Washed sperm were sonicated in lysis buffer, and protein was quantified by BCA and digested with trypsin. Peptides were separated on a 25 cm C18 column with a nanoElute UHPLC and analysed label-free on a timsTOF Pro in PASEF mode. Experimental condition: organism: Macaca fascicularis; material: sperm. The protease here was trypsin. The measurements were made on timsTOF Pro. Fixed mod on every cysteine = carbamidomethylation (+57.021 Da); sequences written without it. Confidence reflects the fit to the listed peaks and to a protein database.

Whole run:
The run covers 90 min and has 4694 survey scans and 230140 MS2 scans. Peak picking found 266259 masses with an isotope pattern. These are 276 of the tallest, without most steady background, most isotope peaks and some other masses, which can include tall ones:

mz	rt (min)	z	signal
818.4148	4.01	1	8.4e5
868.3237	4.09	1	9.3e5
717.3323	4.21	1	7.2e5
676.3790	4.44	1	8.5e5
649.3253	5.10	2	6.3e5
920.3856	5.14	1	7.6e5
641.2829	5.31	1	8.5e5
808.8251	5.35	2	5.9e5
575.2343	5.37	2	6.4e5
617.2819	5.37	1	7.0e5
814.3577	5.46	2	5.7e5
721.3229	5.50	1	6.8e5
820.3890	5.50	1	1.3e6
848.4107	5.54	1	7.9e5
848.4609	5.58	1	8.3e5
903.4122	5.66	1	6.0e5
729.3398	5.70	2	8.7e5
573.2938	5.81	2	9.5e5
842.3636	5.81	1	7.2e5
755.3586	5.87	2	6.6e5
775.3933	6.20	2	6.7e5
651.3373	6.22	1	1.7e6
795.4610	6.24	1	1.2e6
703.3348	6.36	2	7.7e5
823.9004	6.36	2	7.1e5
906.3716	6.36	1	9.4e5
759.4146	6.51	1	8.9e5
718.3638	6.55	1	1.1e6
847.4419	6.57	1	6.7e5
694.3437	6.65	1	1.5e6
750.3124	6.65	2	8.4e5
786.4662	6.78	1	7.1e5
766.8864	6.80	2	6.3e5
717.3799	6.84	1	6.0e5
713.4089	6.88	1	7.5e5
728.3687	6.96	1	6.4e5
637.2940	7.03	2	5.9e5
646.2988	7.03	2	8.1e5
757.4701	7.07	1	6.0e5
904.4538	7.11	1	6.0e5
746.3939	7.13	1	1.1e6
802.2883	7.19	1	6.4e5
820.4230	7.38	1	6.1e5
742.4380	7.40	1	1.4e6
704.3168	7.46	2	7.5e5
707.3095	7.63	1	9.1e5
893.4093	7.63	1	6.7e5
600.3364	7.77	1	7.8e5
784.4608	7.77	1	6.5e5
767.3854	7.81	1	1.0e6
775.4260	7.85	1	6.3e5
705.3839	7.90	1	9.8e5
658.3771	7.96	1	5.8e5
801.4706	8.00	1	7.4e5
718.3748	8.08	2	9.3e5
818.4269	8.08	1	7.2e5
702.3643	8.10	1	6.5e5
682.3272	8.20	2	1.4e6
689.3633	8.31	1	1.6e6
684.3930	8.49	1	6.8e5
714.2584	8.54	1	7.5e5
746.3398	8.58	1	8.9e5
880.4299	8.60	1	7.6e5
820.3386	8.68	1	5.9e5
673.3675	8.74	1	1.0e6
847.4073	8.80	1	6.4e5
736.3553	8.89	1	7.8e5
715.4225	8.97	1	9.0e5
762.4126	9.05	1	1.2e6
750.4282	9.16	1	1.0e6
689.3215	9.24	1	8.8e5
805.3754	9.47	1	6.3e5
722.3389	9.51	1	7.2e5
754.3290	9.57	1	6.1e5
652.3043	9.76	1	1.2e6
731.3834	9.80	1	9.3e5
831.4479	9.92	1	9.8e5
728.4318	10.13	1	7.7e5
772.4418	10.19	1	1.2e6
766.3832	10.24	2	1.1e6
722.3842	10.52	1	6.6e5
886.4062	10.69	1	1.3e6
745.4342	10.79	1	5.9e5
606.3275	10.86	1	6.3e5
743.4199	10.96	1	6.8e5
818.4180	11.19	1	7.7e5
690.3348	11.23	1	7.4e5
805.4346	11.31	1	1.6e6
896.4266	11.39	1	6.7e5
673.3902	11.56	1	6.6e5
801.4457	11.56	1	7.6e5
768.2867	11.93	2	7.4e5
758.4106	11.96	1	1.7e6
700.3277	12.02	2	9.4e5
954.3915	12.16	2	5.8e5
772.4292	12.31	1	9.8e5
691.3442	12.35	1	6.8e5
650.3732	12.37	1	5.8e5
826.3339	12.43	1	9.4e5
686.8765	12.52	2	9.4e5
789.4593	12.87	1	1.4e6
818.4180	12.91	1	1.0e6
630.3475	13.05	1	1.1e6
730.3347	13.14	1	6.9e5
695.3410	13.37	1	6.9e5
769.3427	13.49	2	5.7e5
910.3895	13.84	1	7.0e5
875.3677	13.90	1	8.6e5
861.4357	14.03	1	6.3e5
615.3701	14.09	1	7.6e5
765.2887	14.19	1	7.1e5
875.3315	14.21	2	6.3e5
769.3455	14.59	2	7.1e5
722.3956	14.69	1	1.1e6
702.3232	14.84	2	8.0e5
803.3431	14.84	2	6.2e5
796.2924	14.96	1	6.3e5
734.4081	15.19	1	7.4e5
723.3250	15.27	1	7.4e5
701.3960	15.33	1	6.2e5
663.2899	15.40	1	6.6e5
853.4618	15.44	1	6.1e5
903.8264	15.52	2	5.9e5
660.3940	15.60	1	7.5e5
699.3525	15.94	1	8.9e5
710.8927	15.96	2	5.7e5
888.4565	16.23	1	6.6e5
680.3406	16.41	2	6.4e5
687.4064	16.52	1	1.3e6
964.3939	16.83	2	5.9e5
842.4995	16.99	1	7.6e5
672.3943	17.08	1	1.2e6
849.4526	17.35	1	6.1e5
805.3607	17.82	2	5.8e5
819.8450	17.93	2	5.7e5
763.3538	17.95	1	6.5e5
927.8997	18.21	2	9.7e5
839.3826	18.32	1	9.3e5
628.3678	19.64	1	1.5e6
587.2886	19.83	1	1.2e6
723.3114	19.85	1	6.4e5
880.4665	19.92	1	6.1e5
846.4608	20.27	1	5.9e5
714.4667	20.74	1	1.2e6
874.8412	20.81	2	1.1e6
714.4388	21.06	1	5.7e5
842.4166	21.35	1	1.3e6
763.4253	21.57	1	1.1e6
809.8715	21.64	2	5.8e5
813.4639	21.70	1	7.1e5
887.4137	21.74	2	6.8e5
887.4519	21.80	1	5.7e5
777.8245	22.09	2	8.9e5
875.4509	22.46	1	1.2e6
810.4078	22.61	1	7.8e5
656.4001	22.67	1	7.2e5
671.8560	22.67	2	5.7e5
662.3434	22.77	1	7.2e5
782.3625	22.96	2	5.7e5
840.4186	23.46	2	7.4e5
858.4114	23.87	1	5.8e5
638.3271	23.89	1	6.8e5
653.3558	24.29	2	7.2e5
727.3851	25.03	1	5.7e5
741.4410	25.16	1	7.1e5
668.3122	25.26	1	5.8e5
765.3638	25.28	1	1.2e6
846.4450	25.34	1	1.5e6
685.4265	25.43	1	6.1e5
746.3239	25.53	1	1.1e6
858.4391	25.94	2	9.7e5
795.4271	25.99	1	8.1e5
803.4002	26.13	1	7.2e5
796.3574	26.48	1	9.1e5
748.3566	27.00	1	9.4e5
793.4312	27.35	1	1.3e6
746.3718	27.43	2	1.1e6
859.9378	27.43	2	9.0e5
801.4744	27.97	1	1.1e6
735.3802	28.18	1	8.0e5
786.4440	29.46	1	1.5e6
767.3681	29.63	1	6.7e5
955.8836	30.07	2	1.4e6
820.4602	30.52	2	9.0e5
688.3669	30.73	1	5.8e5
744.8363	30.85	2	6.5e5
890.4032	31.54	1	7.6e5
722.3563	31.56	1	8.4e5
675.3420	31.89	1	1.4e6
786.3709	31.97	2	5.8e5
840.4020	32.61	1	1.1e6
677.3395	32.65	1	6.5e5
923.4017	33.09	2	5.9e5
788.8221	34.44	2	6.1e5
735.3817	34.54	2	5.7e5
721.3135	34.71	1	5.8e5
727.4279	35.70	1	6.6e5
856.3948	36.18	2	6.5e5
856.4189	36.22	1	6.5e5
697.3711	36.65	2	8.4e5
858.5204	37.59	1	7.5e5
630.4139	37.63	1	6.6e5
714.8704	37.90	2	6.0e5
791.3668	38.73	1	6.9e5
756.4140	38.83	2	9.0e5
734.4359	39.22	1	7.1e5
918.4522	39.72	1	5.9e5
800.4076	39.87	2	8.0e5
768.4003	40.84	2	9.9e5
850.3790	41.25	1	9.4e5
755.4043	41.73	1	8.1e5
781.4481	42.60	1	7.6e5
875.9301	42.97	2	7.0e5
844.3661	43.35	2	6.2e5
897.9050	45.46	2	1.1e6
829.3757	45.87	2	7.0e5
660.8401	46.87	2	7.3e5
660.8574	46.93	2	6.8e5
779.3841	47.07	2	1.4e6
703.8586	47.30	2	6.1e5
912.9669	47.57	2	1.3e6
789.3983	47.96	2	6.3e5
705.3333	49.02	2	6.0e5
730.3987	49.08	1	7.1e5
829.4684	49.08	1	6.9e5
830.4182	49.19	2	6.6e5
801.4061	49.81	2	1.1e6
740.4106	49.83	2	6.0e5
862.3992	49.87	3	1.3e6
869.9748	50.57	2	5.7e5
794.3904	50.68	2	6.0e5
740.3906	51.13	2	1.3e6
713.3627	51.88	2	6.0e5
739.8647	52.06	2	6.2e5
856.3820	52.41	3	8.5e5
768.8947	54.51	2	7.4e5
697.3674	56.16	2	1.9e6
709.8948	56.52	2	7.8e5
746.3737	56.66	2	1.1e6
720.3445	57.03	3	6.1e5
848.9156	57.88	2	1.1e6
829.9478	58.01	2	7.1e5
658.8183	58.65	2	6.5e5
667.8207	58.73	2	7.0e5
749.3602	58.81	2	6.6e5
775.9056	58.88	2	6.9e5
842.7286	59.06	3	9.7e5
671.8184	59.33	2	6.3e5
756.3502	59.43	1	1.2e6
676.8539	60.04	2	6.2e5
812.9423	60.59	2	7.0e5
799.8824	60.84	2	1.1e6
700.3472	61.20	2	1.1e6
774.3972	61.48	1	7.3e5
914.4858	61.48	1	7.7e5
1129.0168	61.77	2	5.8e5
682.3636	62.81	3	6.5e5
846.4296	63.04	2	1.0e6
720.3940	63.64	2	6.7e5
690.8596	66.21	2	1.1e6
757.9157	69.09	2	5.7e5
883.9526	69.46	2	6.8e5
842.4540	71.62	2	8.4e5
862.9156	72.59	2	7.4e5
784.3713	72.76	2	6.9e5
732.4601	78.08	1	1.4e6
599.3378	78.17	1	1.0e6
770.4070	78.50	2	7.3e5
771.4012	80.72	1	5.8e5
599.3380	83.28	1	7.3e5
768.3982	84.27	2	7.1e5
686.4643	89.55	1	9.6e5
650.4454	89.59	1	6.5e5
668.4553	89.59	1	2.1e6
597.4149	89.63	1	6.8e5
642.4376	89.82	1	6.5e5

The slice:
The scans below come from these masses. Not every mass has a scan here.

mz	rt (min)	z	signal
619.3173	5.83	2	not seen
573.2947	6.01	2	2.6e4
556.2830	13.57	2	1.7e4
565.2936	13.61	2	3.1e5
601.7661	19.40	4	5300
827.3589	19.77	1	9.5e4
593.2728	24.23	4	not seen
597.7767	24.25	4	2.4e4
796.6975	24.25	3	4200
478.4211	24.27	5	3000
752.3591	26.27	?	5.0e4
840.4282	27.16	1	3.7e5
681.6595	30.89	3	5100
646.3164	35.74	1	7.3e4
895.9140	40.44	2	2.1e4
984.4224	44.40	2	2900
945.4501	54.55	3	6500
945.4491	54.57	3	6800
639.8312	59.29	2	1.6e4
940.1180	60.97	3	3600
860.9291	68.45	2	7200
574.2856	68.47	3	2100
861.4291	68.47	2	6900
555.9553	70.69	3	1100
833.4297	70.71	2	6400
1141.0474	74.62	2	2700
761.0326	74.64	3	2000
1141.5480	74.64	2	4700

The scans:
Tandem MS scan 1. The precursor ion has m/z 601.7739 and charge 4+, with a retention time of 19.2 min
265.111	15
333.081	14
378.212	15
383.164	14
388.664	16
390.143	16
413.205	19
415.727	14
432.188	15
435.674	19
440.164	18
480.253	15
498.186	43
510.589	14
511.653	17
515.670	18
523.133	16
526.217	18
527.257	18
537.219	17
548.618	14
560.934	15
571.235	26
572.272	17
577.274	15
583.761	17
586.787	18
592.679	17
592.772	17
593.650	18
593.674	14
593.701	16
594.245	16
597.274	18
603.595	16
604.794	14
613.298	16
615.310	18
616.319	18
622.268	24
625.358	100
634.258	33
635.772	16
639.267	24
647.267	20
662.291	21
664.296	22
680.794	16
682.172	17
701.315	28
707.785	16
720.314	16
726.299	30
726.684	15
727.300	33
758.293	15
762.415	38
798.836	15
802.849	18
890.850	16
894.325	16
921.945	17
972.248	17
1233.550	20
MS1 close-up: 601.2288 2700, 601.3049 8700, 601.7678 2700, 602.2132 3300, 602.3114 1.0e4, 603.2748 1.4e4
Fragment assignments: b8-H2O^2+ = 383.16, y3 = 413.21, b5 = 498.19, precursor-H2O^4+ = 597.27, y10^2+ = 604.79, y5 = 625.36, b12^2+ = 634.26, b13^2+ = 707.79, b7 = 726.30, y6 = 762.42
Leading candidate: GSEHSLDGEHFAM(+15.99)EVHIVHEK
Chance of being right: 90%
Next best: none in contention

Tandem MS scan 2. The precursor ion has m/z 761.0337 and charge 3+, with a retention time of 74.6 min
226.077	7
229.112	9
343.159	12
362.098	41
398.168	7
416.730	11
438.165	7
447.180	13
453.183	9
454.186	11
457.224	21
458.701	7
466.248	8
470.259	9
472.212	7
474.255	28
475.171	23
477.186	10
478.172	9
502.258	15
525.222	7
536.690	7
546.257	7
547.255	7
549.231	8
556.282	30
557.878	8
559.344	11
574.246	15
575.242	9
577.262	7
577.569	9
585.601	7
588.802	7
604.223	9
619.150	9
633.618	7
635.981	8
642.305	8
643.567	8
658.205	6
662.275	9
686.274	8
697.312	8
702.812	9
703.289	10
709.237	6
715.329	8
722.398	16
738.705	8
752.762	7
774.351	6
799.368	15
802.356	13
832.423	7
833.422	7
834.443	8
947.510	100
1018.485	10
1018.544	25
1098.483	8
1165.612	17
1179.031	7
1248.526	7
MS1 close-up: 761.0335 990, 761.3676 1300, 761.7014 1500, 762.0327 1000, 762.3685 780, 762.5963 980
Fragment assignments: internal EVN = 343.16, b3 = 362.10, y7-H2O^2+ = 416.73, internal DLVE = 457.22, y8^2+ = 474.26, internal PQYL = 502.26, y5 = 559.34, b5 = 574.25, b6 = 703.29, y6 = 722.40, b7 = 802.36, y7-NH3 = 833.42, y8 = 947.51, y9 = 1018.54, y10 = 1165.61
Leading candidate: DMDLVEVNEAFAPQYLAVEK
Chance of being right: 90%
Next best: none in contention

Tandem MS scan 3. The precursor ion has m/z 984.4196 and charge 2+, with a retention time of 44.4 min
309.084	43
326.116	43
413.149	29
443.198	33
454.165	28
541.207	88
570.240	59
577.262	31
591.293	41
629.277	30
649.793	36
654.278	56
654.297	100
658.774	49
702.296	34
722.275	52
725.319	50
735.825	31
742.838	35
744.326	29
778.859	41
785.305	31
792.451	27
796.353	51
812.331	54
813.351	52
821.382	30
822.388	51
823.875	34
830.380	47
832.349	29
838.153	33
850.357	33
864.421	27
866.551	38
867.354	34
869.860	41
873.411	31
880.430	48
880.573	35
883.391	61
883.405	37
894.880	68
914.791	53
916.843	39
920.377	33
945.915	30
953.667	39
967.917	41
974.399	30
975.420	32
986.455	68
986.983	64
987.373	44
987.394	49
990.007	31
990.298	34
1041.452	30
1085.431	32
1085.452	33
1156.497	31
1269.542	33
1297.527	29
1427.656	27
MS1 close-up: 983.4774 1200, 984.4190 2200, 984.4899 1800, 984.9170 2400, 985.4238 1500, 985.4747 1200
Fragment assignments: y2 = 326.12, y3 = 413.15, y4 = 541.21, b11-NH3^2+ = 570.24, y5 = 654.30, y6 = 725.32, b16-NH3^2+ = 813.35, y8 = 883.39, precursor-H2O^2+ = 975.42, b10 = 1085.45, b11 = 1156.50, b13-NH3 = 1297.53, b14 = 1427.66
Leading candidate: QTMSHDSQAVASALQSCF
Chance of being right: 80%
Next best: none in contention

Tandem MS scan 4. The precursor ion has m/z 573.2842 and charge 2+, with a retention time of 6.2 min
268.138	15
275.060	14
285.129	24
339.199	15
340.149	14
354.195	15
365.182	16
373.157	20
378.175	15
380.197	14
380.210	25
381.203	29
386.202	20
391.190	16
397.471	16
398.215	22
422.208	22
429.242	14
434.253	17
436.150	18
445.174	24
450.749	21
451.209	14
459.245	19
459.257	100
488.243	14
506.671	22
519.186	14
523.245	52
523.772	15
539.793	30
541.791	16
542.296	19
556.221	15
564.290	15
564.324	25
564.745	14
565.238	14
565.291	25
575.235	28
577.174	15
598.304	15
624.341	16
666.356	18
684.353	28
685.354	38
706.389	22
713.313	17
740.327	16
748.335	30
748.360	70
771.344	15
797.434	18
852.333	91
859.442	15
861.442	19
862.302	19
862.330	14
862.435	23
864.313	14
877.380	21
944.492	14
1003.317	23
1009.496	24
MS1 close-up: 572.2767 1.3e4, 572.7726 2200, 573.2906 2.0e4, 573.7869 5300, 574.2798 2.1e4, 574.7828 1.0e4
Fragment assignments: b2 = 285.13, b3-H2O = 380.21, b3 = 398.22, y5 = 523.25, precursor-H2O^2+ = 564.29, y7 = 748.36, y8 = 861.44
Leading candidate: HFIPQM(+15.99)TAGK
Chance of being right: 90%
Next best: none in contention

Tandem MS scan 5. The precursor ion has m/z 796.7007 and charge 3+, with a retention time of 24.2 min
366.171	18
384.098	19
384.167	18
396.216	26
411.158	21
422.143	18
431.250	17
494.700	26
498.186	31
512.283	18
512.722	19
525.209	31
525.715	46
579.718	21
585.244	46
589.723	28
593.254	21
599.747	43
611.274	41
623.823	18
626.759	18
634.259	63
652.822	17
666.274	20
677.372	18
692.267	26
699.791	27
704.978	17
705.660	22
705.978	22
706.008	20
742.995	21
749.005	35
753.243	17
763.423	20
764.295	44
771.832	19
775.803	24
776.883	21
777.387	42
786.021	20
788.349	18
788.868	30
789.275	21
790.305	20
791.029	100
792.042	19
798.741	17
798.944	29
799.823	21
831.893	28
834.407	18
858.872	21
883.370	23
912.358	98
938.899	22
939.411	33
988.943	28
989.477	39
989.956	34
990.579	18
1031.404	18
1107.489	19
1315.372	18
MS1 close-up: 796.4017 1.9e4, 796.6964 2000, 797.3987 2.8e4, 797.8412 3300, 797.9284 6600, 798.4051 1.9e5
Against scan 1, the neutral mass is about 15.99 Da lighter. Shared peaks include that scan's b5 and b12^2+. Moved by the same mass, divided by the ion's charge: that scan's b13^2+ to 699.79.
Fragment assignments: internal EVH = 366.17, b4 = 411.16, y7^2+ = 431.25, b5 = 498.19, y4 = 512.28, b10^2+ = 525.21, b6-H2O = 593.25, b6 = 611.27, b12^2+ = 634.26, b13^2+ = 699.79, y18^3+ = 705.66, b14^2+ = 764.30, precursor-NH3^3+ = 791.03, y14^2+ = 831.89, b9 = 912.36, b17^2+ = 938.90, y17^2+ = 989.48, b10-H2O = 1031.40
Leading candidate: GSEHSLDGEHFAMEVHIVHEK
Chance of being right: 99%
Next best: none in contention

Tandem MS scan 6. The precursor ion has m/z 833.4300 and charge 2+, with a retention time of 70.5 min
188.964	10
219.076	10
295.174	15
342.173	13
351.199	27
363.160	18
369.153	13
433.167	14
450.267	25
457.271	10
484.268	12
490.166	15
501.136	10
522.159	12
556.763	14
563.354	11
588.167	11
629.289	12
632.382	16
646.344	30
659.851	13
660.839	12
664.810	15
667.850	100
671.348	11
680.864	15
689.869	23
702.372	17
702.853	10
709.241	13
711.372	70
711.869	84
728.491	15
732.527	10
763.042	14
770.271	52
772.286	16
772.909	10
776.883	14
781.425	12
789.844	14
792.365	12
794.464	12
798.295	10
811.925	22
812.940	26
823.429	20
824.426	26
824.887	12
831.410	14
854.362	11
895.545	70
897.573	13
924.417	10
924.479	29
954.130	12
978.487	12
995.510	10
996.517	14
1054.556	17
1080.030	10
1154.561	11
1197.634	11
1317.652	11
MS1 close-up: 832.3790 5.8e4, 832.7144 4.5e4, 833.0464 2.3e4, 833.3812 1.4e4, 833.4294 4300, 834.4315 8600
Fragment assignments: y3 = 351.20, internal ATEM = 433.17, y4 = 450.27, y5 = 563.35, y12^2+ = 667.85, b6 = 671.35, y13-H2O^2+ = 702.37, y13-NH3^2+ = 702.85, y13^2+ = 711.37, y13^2+ 13C = 711.87, y14^2+ = 776.88, y7 = 823.43, precursor-H2O^2+ = 824.43, y8 = 924.48, y9-NH3 = 978.49, y9 = 995.51, y12-NH3 = 1317.65
Leading candidate: IMSPAK(+43.01)ATEMLVFGK
Chance of being right: 90%
Next best: none in contention

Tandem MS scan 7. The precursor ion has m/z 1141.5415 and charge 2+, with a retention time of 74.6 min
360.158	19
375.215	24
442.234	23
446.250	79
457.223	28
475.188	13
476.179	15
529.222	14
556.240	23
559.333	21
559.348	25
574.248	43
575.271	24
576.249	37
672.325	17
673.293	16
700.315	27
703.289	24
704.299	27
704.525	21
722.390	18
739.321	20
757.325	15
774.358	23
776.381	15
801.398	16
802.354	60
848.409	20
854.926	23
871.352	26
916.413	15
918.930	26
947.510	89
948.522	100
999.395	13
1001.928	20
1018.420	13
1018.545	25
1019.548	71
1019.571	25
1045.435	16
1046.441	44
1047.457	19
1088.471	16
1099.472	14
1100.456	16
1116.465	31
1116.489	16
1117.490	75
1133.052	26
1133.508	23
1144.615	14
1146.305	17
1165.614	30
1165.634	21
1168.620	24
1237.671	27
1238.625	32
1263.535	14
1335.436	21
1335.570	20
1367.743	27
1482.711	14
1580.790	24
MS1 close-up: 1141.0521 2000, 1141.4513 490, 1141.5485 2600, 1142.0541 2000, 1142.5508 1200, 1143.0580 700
Fragment assignments: internal MDL = 360.16, y3 = 375.22, y4 = 446.25, internal DLVE = 457.22, b4 = 475.19, b5-H2O = 556.24, y5 = 559.35, b5 = 574.25, b6 = 703.29, b6 13C = 704.30, y6 = 722.39, a7 = 774.36, b7 = 802.35, b8 = 916.41, y8 = 947.51, y9 = 1018.55, y9 13C = 1019.55, b9 = 1045.44, b9 13C = 1046.44, b10-NH3 = 1099.47, b10 = 1116.49, b10 13C = 1117.49, y10 = 1165.63, b11 = 1263.54
Leading candidate: DMDLVEVNEAFAPQYLAVEK with an M+1 precursor
Chance of being right: 65%
Next best: DMDLVEVN(+0.98)EAFAPQYLAVEK (prob. 10%)

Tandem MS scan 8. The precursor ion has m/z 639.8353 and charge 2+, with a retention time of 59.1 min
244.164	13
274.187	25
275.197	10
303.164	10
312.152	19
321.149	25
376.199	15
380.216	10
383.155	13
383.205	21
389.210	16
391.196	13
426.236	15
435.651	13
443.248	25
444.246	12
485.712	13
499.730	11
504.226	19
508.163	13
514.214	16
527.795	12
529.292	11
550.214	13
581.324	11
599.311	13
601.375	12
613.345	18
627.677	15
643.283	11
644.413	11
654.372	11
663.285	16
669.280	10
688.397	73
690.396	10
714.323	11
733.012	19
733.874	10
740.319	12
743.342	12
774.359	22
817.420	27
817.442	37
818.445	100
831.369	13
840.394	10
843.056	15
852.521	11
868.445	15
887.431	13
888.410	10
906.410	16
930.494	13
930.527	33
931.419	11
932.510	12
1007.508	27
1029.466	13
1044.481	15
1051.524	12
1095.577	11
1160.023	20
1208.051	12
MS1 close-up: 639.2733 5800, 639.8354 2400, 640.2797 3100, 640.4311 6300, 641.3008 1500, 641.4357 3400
Fragment assignments: y2 = 244.16, a3 = 321.15, y5 = 601.38, y6 = 688.40, b7-NH3 = 774.36, y7 = 817.44, y8 = 930.53
Leading candidate: ANYLESILMPK
Chance of being right: 99%
Next best: none in contention

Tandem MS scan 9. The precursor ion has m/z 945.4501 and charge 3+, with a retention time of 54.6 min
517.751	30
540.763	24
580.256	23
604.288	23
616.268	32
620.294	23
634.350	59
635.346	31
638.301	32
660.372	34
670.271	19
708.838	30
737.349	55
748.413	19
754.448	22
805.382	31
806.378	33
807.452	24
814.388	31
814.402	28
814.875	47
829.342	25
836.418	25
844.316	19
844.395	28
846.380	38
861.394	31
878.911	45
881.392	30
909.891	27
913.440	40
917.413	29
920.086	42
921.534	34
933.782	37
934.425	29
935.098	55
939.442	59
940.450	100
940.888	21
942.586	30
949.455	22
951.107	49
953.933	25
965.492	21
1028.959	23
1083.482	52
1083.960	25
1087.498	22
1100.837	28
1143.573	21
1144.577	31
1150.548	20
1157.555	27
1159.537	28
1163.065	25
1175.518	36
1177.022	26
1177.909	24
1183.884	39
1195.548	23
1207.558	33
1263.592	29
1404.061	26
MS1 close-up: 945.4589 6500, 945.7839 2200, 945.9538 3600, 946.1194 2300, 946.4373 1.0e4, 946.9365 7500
Fragment assignments: b13^2+ = 604.29, y5 = 634.35, b7 = 660.37, y12^2+ = 708.84, y14-H2O^2+ = 805.38, y14^2+ = 814.39, b18^2+ = 846.38, b19-NH3^2+ = 881.39, precursor-H2O^3+ = 939.44, b20^2+ = 953.93, b10 = 965.49, y9 = 1143.57, b12 = 1150.55, b23^2+ = 1157.56, b13 = 1207.56
Leading candidate: HVGPGVLSM(+15.99)ANAGPNTN(+0.98)GSQFFICTIK
Chance of being right: 25%
Next best: HVGPGVLSM(+15.99)ANAGPN(+0.98)TNGSQFFICTIK (prob. 10%)

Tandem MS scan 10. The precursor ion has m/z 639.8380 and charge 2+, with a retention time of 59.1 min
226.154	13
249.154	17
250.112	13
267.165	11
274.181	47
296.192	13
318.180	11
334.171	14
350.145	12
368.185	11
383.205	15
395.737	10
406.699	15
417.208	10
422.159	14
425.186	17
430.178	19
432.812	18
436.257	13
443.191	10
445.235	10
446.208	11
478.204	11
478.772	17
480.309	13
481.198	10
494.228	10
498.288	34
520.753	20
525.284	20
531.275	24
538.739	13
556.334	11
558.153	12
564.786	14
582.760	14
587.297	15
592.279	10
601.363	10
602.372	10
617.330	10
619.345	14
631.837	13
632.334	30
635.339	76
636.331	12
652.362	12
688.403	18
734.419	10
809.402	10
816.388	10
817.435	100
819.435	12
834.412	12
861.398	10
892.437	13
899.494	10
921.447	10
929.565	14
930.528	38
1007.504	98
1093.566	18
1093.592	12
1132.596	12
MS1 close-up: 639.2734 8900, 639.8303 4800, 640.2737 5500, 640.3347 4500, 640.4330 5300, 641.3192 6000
Fragment assignments: y2-H2O = 226.15, y6 = 688.40, y8 = 930.53, y9 = 1093.59
Leading candidate: ANYLESILMPK
Chance of being right: 99%
Next best: none in contention

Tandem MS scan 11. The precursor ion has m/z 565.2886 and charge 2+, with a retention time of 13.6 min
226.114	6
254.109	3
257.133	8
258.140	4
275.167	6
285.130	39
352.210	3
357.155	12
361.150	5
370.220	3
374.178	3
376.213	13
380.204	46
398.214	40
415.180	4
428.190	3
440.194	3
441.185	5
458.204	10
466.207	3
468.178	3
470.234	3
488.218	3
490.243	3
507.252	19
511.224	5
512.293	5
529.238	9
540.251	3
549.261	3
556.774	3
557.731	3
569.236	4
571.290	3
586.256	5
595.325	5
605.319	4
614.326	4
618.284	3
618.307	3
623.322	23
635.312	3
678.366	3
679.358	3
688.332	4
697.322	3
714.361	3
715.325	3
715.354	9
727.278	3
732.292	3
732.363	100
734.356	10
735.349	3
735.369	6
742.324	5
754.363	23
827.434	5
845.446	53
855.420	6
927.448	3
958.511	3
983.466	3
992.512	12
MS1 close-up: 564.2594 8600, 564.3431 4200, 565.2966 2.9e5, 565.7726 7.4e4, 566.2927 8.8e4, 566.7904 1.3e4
Against scan 4, the neutral mass is about 15.99 Da lighter. The peaks in common include scan 4's b2 and b3. Moved by the same mass: scan 4's y5 to 507.25, y7 to 732.36, y8 to 845.45.
Fragment assignments: internal PQ = 226.11, a2 = 257.13, y3-NH3 = 258.14, y3 = 275.17, b2 = 285.13, internal PQM = 357.16, internal QMT = 361.15, a3 = 370.22, y4 = 376.21, b3-H2O = 380.20, b3 = 398.21, internal PQMT = 458.20, internal IPQM = 470.23, y5 = 507.25, internal PQMTA = 529.24, precursor-NH3^2+ = 556.77, internal PQMTAG = 586.26, a5 = 595.33, b5-H2O = 605.32, y6-NH3 = 618.28, b5 = 623.32, y6 = 635.31, y7-H2O = 714.36, y7 = 732.36, b6 = 754.36, y8-H2O = 827.43, y8 = 845.45, b9 = 983.47, y9 = 992.51
Leading candidate: HFIPQMTAGK
Chance of being right: 99%
Next best: none in contention

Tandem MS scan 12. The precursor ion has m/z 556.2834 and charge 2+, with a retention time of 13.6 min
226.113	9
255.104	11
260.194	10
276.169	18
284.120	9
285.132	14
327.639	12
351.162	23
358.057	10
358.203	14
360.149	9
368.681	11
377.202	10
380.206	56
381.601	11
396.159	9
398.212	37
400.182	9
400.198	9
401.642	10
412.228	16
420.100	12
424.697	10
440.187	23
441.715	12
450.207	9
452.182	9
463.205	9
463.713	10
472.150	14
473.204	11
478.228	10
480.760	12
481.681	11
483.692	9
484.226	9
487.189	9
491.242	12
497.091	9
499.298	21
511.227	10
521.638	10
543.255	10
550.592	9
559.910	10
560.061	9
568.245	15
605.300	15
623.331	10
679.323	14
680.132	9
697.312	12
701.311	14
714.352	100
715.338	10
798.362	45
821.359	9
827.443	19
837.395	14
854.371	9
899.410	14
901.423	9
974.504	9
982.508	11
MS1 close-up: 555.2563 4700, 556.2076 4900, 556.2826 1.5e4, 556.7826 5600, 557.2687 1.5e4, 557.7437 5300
Against scan 11, this peptide measures about 18.01 Da lighter. Shared peaks include scan 11's b2, b3 and b5. Moved by the same mass: that scan's y4 to 358.20, y7 to 714.35, y8 to 827.44, y9 to 974.50.
Fragment assignments: b2 = 285.13, y4 = 358.20, b6-H2O^2+ = 368.68, b3-H2O = 380.21, b3 = 398.21, internal PQMT(-18.01)A = 511.23, internal PQMT(-18.01)AG = 568.25, b5 = 623.33, y7 = 714.35, y8 = 827.44, b7 = 837.40, y9 = 974.50
Leading candidate: HFIPQMT(-18.01)AGK
Chance of being right: 85%
Next best: none in contention

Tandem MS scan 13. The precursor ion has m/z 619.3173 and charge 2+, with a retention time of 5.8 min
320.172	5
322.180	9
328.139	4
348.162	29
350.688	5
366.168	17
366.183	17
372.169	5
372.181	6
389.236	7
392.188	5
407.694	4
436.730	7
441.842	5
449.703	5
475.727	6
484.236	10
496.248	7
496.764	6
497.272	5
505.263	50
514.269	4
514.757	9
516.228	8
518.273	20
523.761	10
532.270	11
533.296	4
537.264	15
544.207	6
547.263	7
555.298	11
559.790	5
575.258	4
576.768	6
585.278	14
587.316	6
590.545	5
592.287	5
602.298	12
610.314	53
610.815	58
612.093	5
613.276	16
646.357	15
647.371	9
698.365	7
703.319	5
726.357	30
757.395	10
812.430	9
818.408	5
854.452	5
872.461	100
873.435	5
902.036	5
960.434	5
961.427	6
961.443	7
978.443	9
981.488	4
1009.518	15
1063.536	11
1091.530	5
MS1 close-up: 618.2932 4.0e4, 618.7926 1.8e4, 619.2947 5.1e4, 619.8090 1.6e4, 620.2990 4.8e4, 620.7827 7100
Fragment assignments: b3-H2O = 348.16, b3 = 366.17, y3 = 389.24, y7^2+ = 436.73, internal PEKE = 484.24, y8^2+ = 505.26, internal EKEE = 516.23, y4 = 518.27, b9-H2O^2+ = 537.26, precursor-H2O^2+ = 610.31, precursor-NH3^2+ = 610.82, internal PEKEE = 613.28, internal PEKEEL = 726.36, y6-H2O = 757.40, y7-H2O = 854.45, y7 = 872.46, b8-H2O = 960.43, b8-NH3 = 961.43, b8 = 978.44, y8 = 1009.52, a9 = 1063.54, b9 = 1091.53
Leading candidate: EVHPEKEELK
Chance of being right: 99%
Next best: none in contention

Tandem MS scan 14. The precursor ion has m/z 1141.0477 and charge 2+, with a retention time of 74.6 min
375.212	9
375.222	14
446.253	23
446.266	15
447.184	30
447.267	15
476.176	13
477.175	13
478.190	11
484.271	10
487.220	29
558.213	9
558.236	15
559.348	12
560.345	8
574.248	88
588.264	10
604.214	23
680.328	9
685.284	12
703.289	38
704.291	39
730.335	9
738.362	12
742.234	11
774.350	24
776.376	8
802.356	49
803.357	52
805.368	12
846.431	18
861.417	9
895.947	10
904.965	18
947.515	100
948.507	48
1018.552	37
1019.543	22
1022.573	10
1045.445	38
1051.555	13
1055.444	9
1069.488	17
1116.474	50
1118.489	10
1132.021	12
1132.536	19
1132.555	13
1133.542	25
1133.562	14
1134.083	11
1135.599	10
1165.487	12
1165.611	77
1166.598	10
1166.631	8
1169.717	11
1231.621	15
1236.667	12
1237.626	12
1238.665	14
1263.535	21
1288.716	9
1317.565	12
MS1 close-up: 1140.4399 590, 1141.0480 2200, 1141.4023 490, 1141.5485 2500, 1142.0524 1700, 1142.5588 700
The same neutral mass as scan 2, at another charge and at about the same time. Recurring here: that scan's b5, b6, b7, y5, y8, y9 and y10.
Fragment assignments: y3 = 375.22, y4 = 446.27, y5 = 559.35, b5 = 574.25, b6-H2O = 685.28, b6 = 703.29, b7 = 802.36, y8 = 947.52, y9 = 1018.55, b9 = 1045.45, b10 = 1116.47, precursor-NH3^2+ = 1132.54, y10 = 1165.61, y11 = 1236.67, b11 = 1263.54, b12-NH3 = 1317.57
Leading candidate: DMDLVEVNEAFAPQYLAVEK
Chance of being right: 99%
Next best: none in contention

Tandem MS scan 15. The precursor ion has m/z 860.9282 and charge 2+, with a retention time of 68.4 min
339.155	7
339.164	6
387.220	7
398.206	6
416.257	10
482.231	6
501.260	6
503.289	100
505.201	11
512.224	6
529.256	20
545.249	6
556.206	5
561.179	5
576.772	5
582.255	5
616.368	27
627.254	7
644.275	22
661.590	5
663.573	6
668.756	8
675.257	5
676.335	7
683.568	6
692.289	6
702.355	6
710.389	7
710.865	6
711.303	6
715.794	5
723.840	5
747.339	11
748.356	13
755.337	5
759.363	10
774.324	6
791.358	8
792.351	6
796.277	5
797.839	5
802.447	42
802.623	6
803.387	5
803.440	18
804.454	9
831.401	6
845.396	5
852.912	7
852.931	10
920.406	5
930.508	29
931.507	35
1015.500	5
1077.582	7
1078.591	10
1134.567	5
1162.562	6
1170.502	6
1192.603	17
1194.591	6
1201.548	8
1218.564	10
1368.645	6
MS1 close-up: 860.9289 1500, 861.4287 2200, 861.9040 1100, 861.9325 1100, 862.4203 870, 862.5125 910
Fragment assignments: y3 = 416.26, a5 = 501.26, y4 = 503.29, internal NDFQ = 505.20, b5-NH3 = 512.22, b5 = 529.26, y5 = 616.37, b6-NH3 = 627.25, b6 = 644.28, y12-NH3^2+ = 759.36, b7-NH3 = 774.32, b7 = 791.36, y6 = 802.45, y7 = 930.51, y8 = 1077.58, y9 = 1192.60, b10-NH3 = 1201.55, b10 = 1218.56
Leading candidate: VSDLNDFQWISQLR
Chance of being right: 99%
Next best: none in contention

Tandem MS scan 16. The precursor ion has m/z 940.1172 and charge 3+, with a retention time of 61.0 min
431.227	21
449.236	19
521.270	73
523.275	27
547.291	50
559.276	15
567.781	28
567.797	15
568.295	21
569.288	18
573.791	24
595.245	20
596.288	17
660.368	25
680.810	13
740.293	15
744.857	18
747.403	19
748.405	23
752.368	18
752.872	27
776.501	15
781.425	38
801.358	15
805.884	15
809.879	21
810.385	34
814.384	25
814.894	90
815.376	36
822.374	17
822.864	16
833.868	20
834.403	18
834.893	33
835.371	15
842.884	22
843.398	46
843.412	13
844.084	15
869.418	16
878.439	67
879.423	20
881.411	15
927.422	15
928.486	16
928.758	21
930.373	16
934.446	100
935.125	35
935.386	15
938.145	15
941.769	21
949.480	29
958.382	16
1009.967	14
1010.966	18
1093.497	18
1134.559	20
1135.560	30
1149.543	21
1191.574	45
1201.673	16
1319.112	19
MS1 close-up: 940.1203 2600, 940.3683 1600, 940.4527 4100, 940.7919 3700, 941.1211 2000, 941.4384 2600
Fragment assignments: internal VLSM = 431.23, y4 = 521.27, b6 = 547.29, b12-NH3^2+ = 559.28, b12^2+ = 567.78, b13^2+ = 596.29, b7 = 660.37, b8 = 747.40, b16^2+ = 752.37, b16^2+ 13C = 752.87, y6 = 781.43, b17-NH3^2+ = 801.36, y14-NH3^2+ = 805.88, b17^2+ = 809.88, b17^2+ 13C = 810.39, y14^2+ = 814.38, y15^2+ = 842.88, y16-H2O^2+ = 869.42, b9 = 878.44, y7 = 928.49, precursor-NH3^3+ = 934.45, b10 = 949.48, b21-NH3^2+ = 1010.97, b12 = 1134.56, b23^2+ = 1149.54, b13 = 1191.57
Leading candidate: HVGPGVLSMANAGPNTN(+0.98)GSQFFICTIK
Chance of being right: 75%
Next best: HVGPGVLSMANAGPNTNGSQ(+0.98)FFICTIK (prob. 5%); HVGPGVLSMANAGPN(+0.98)TNGSQFFICTIK (prob. 5%)

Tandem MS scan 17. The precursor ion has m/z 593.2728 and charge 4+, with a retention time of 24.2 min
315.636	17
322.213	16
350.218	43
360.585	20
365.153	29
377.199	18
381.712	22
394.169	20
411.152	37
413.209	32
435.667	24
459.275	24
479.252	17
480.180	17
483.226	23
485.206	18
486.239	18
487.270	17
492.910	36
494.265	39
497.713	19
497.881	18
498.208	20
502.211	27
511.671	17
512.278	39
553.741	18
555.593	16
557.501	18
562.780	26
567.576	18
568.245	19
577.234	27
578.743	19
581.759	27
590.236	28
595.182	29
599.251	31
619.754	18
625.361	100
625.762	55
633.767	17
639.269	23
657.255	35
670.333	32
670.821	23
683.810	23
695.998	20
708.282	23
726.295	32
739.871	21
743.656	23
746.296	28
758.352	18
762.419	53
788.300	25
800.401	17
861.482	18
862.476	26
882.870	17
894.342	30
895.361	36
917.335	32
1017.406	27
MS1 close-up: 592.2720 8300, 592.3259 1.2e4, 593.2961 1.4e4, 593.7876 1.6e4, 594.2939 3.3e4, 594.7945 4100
Fragment assignments: y6^2+ = 381.71, b4 = 411.15, y3 = 413.21, internal EVHI = 479.25, b5 = 480.18, internal EHFA = 485.21, internal HIVH = 487.27, y12^3+ = 492.91, y4-H2O = 494.27, y4 = 512.28, y5 = 625.36, y11^2+ = 670.33, b7 = 708.28, b14-H2O^2+ = 746.30, y6 = 762.42, y7 = 861.48, b9 = 894.34
Leading candidate: GSEHS(-18.01)LDGEHFAMEVHIVHEK
Chance of being right: 15%
Next best: GSEHSLDGE(-18.01)HFAMEVHIVHEK (prob. 10%); GSEHSLD(-18.01)GEHFAMEVHIVHEK (prob. 5%)

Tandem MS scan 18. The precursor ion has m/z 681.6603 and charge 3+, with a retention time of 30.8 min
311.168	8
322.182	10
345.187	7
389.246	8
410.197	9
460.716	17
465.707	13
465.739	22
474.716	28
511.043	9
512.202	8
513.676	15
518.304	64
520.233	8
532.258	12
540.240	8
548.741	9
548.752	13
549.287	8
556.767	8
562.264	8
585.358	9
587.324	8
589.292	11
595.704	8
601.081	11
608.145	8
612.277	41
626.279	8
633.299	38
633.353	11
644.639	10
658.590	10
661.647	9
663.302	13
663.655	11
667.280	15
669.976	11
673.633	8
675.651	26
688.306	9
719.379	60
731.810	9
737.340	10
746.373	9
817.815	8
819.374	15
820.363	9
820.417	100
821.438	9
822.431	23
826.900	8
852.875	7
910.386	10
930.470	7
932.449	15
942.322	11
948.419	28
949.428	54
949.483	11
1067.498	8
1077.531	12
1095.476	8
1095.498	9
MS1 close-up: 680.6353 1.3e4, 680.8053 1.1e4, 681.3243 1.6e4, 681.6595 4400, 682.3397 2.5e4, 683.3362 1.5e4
Fragment assignments: internal NPV = 311.17, y2 = 322.18, b7^2+ = 410.20, b8-H2O^2+ = 465.71, y8-H2O^2+ = 465.74, b8^2+ = 474.72, y4 = 518.30, b5 = 532.26, b10^2+ = 612.28, b6 = 633.30, precursor-H2O^3+ = 675.65, y6 = 719.38, b7 = 819.37, y7 = 820.42, b15-NH3^2+ = 852.88, y8-H2O = 930.47, b8 = 948.42, a9 = 1067.50, y9-H2O = 1077.53, b9 = 1095.50
Leading candidate: AVSHHTWEFQTSNPVFR
Chance of being right: 99%
Next best: none in contention

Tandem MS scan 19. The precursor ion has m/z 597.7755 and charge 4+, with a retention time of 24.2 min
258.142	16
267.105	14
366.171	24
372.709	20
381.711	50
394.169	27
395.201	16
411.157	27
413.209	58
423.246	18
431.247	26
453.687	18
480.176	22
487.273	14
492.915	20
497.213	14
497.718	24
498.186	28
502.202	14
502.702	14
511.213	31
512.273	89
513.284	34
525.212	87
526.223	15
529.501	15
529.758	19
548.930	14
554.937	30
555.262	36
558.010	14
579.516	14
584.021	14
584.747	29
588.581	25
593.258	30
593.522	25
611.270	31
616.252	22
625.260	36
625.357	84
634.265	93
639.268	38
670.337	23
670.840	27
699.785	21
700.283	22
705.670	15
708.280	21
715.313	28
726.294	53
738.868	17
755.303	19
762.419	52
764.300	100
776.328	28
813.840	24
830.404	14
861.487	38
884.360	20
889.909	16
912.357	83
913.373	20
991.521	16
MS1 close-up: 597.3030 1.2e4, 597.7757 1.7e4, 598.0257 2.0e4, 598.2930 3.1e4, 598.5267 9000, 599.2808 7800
Same neutral mass as scan 5, at another charge and at about the same time. The peaks in common include that scan's b9, b10^2+, b12^2+, b13^2+, b14^2+, y4, y7^2+ and y18^3+.
Fragment assignments: y2-H2O = 258.14, internal EH = 267.11, internal EVH = 366.17, y6-H2O^2+ = 372.71, y6^2+ = 381.71, y3-H2O = 395.20, b4 = 411.16, y3 = 413.21, y7^2+ = 431.25, b5-H2O = 480.18, internal HIVH = 487.27, y12^3+ = 492.92, internal MEVH = 497.21, b5 = 498.19, y4 = 512.27, b10^2+ = 525.21, y18^4+ = 529.50, y14^3+ = 554.94, b16^3+ = 588.58, b6-H2O = 593.26, precursor-NH3^4+ = 593.52, b6 = 611.27, b12-H2O^2+ = 625.26, y5 = 625.36, b12^2+ = 634.27, y11^2+ = 670.34, y11^2+ 13C = 670.84, b13^2+ = 699.79, b13^2+ 13C = 700.28, y18^3+ = 705.67, b7-H2O = 708.28, b7 = 726.29, y12^2+ = 738.87, b14-H2O^2+ = 755.30, y6 = 762.42, b14^2+ = 764.30, b15^2+ = 813.84, y7 = 861.49, a9 = 884.36, b9 = 912.36
Leading candidate: GSEHSLDGEHFAMEVHIVHEK
Chance of being right: 99%
Next best: none in contention

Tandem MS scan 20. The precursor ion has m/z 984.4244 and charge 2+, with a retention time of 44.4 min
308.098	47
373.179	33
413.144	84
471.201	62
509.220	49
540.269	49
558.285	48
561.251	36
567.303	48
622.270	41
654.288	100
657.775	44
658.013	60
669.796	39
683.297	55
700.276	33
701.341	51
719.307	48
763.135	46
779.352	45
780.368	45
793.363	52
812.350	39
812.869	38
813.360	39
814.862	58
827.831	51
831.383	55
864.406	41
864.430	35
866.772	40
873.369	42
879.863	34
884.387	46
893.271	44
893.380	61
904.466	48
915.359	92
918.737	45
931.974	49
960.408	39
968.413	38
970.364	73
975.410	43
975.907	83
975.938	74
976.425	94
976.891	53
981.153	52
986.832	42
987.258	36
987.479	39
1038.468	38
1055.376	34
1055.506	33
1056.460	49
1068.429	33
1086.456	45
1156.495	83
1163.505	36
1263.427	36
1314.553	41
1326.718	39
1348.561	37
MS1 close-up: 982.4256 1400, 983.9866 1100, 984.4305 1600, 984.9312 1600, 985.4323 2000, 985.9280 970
Fragment assignments: y3 = 413.14, b12^2+ = 622.27, y5 = 654.29, b13^2+ = 657.78, b6 = 700.28, y7 = 812.35, b16-H2O^2+ = 812.87, b16-NH3^2+ = 813.36, b17-NH3^2+ = 893.38, b8 = 915.36, precursor-H2O^2+ = 975.41, precursor-NH3^2+ = 975.91, b10-NH3 = 1068.43, b11 = 1156.50, b13 = 1314.55
Leading candidate: QTMSHDSQAVASALQSCF
Chance of being right: 60%
Next best: none in contention

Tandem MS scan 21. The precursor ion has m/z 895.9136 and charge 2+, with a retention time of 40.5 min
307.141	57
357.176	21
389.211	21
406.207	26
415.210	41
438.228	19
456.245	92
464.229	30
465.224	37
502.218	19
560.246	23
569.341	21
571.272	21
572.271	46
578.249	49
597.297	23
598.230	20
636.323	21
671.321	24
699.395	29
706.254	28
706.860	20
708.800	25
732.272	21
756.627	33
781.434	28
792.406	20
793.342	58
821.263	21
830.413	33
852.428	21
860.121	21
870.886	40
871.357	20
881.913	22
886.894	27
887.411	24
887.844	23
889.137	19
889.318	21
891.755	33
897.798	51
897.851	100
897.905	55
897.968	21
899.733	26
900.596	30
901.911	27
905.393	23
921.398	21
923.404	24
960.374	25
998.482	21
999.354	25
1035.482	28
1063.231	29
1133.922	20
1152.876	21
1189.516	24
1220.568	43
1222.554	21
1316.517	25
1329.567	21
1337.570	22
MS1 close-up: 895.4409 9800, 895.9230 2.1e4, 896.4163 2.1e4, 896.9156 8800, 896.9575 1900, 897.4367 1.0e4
Fragment assignments: b3 = 357.18, b4 = 456.25, b5 = 571.27, precursor-NH3^2+ = 887.41, y10 = 1220.57
Leading candidate: QVEVDAQQCMLEILD
Chance of being right: 25%
Next best: none in contention

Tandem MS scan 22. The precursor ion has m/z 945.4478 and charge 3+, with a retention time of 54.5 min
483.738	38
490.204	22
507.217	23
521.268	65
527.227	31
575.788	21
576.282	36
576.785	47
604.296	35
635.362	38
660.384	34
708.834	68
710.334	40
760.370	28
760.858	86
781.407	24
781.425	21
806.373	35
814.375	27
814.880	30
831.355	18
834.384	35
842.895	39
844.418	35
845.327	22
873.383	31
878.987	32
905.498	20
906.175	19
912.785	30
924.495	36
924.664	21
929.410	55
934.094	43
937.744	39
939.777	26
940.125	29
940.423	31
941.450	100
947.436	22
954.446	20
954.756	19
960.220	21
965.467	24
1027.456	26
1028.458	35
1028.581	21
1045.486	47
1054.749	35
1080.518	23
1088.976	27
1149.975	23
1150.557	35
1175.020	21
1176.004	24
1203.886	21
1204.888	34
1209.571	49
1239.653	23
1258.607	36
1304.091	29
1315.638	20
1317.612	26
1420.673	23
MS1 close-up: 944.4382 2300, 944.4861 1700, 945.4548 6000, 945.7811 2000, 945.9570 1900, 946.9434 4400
Fragment assignments: y4 = 521.27, b12^2+ = 575.79, b13^2+ = 604.30, b7 = 660.38, y12^2+ = 708.83, b16^2+ = 760.37, y6 = 781.43, y15-NH3^2+ = 834.38, y15^2+ = 842.90, precursor-NH3^3+ = 939.78, b21^2+ = 1027.46, b12 = 1150.56, y11 = 1315.64
Leading candidate: HVGPGVLSM(+15.99)ANAGPNTN(+0.98)GSQFFICTIK
Chance of being right: 55%
Next best: HVGPGVLSM(+15.99)ANAGPN(+0.98)TNGSQFFICTIK (prob. 10%)

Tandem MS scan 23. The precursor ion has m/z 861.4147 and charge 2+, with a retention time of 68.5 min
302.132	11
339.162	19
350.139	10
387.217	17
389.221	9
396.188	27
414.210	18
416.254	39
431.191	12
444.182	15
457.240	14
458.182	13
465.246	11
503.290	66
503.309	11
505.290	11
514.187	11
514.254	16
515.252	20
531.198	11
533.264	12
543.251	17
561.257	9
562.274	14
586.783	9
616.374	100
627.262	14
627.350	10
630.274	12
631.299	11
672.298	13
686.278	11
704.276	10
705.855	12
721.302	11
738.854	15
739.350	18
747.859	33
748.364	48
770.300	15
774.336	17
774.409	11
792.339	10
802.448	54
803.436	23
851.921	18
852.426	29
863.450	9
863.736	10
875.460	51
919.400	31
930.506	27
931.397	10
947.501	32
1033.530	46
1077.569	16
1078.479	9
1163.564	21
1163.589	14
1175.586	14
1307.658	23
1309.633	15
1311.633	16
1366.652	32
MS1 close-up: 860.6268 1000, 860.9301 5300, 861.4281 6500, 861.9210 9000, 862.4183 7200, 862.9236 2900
Relative to scan 15, the neutral mass is about 0.97 Da heavier. Shared peaks include that scan's y3, y4, y5, y6, y7 and y8. Moved by the same mass: scan 15's b7 to 792.34.
Fragment assignments: b3 = 302.13, y3 = 416.25, y7-NH3^2+ = 457.24, y4 = 503.29, y5 = 616.37, b6-H2O = 627.26, b7-H2O = 774.34, b7 = 792.34, y6 = 802.45, precursor-H2O^2+ = 852.43, y7 = 930.51, y8 = 1077.57, y9-NH3 = 1175.59
Leading candidate: VSDLN(+0.98)DFQWISQLR
Chance of being right: 85%
Next best: VSDLNDFQWISQLR with an M+1 precursor (prob. 10%)

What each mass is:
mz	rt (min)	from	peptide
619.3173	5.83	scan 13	EVHPEKEELK
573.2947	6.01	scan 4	HFIPQM(+15.99)TAGK
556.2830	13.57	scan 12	HFIPQMT(-18.01)AGK
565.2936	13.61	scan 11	HFIPQMTAGK
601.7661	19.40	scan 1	GSEHSLDGEHFAM(+15.99)EVHIVHEK
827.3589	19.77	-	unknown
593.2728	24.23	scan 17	GSEHS(-18.01)LDGEHFAMEVHIVHEK (only a guess)
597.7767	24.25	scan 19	GSEHSLDGEHFAMEVHIVHEK
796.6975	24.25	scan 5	GSEHSLDGEHFAMEVHIVHEK
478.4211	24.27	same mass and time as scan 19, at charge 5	GSEHSLDGEHFAMEVHIVHEK
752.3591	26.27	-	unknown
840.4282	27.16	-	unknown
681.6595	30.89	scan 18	AVSHHTWEFQTSNPVFR
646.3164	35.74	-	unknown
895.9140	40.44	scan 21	QVEVDAQQCMLEILD (only a guess)
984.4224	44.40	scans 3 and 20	QTMSHDSQAVASALQSCF (uncertain)
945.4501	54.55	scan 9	HVGPGVLSM(+15.99)ANAGPNTN(+0.98)GSQFFICTIK (only a guess)
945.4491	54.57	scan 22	HVGPGVLSM(+15.99)ANAGPNTN(+0.98)GSQFFICTIK (uncertain)
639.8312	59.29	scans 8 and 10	ANYLESILMPK
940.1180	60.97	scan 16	HVGPGVLSMANAGPNTN(+0.98)GSQFFICTIK (site uncertain)
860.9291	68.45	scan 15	VSDLNDFQWISQLR
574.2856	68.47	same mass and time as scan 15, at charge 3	VSDLNDFQWISQLR
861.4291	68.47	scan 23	VSDLN(+0.98)DFQWISQLR
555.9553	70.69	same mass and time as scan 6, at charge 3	IMSPAK(+43.01)ATEMLVFGK
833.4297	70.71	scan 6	IMSPAK(+43.01)ATEMLVFGK
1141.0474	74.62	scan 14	DMDLVEVNEAFAPQYLAVEK
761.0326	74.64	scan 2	DMDLVEVNEAFAPQYLAVEK
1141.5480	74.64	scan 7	DMDLVEVNEAFAPQYLAVEK with an M+1 precursor (uncertain)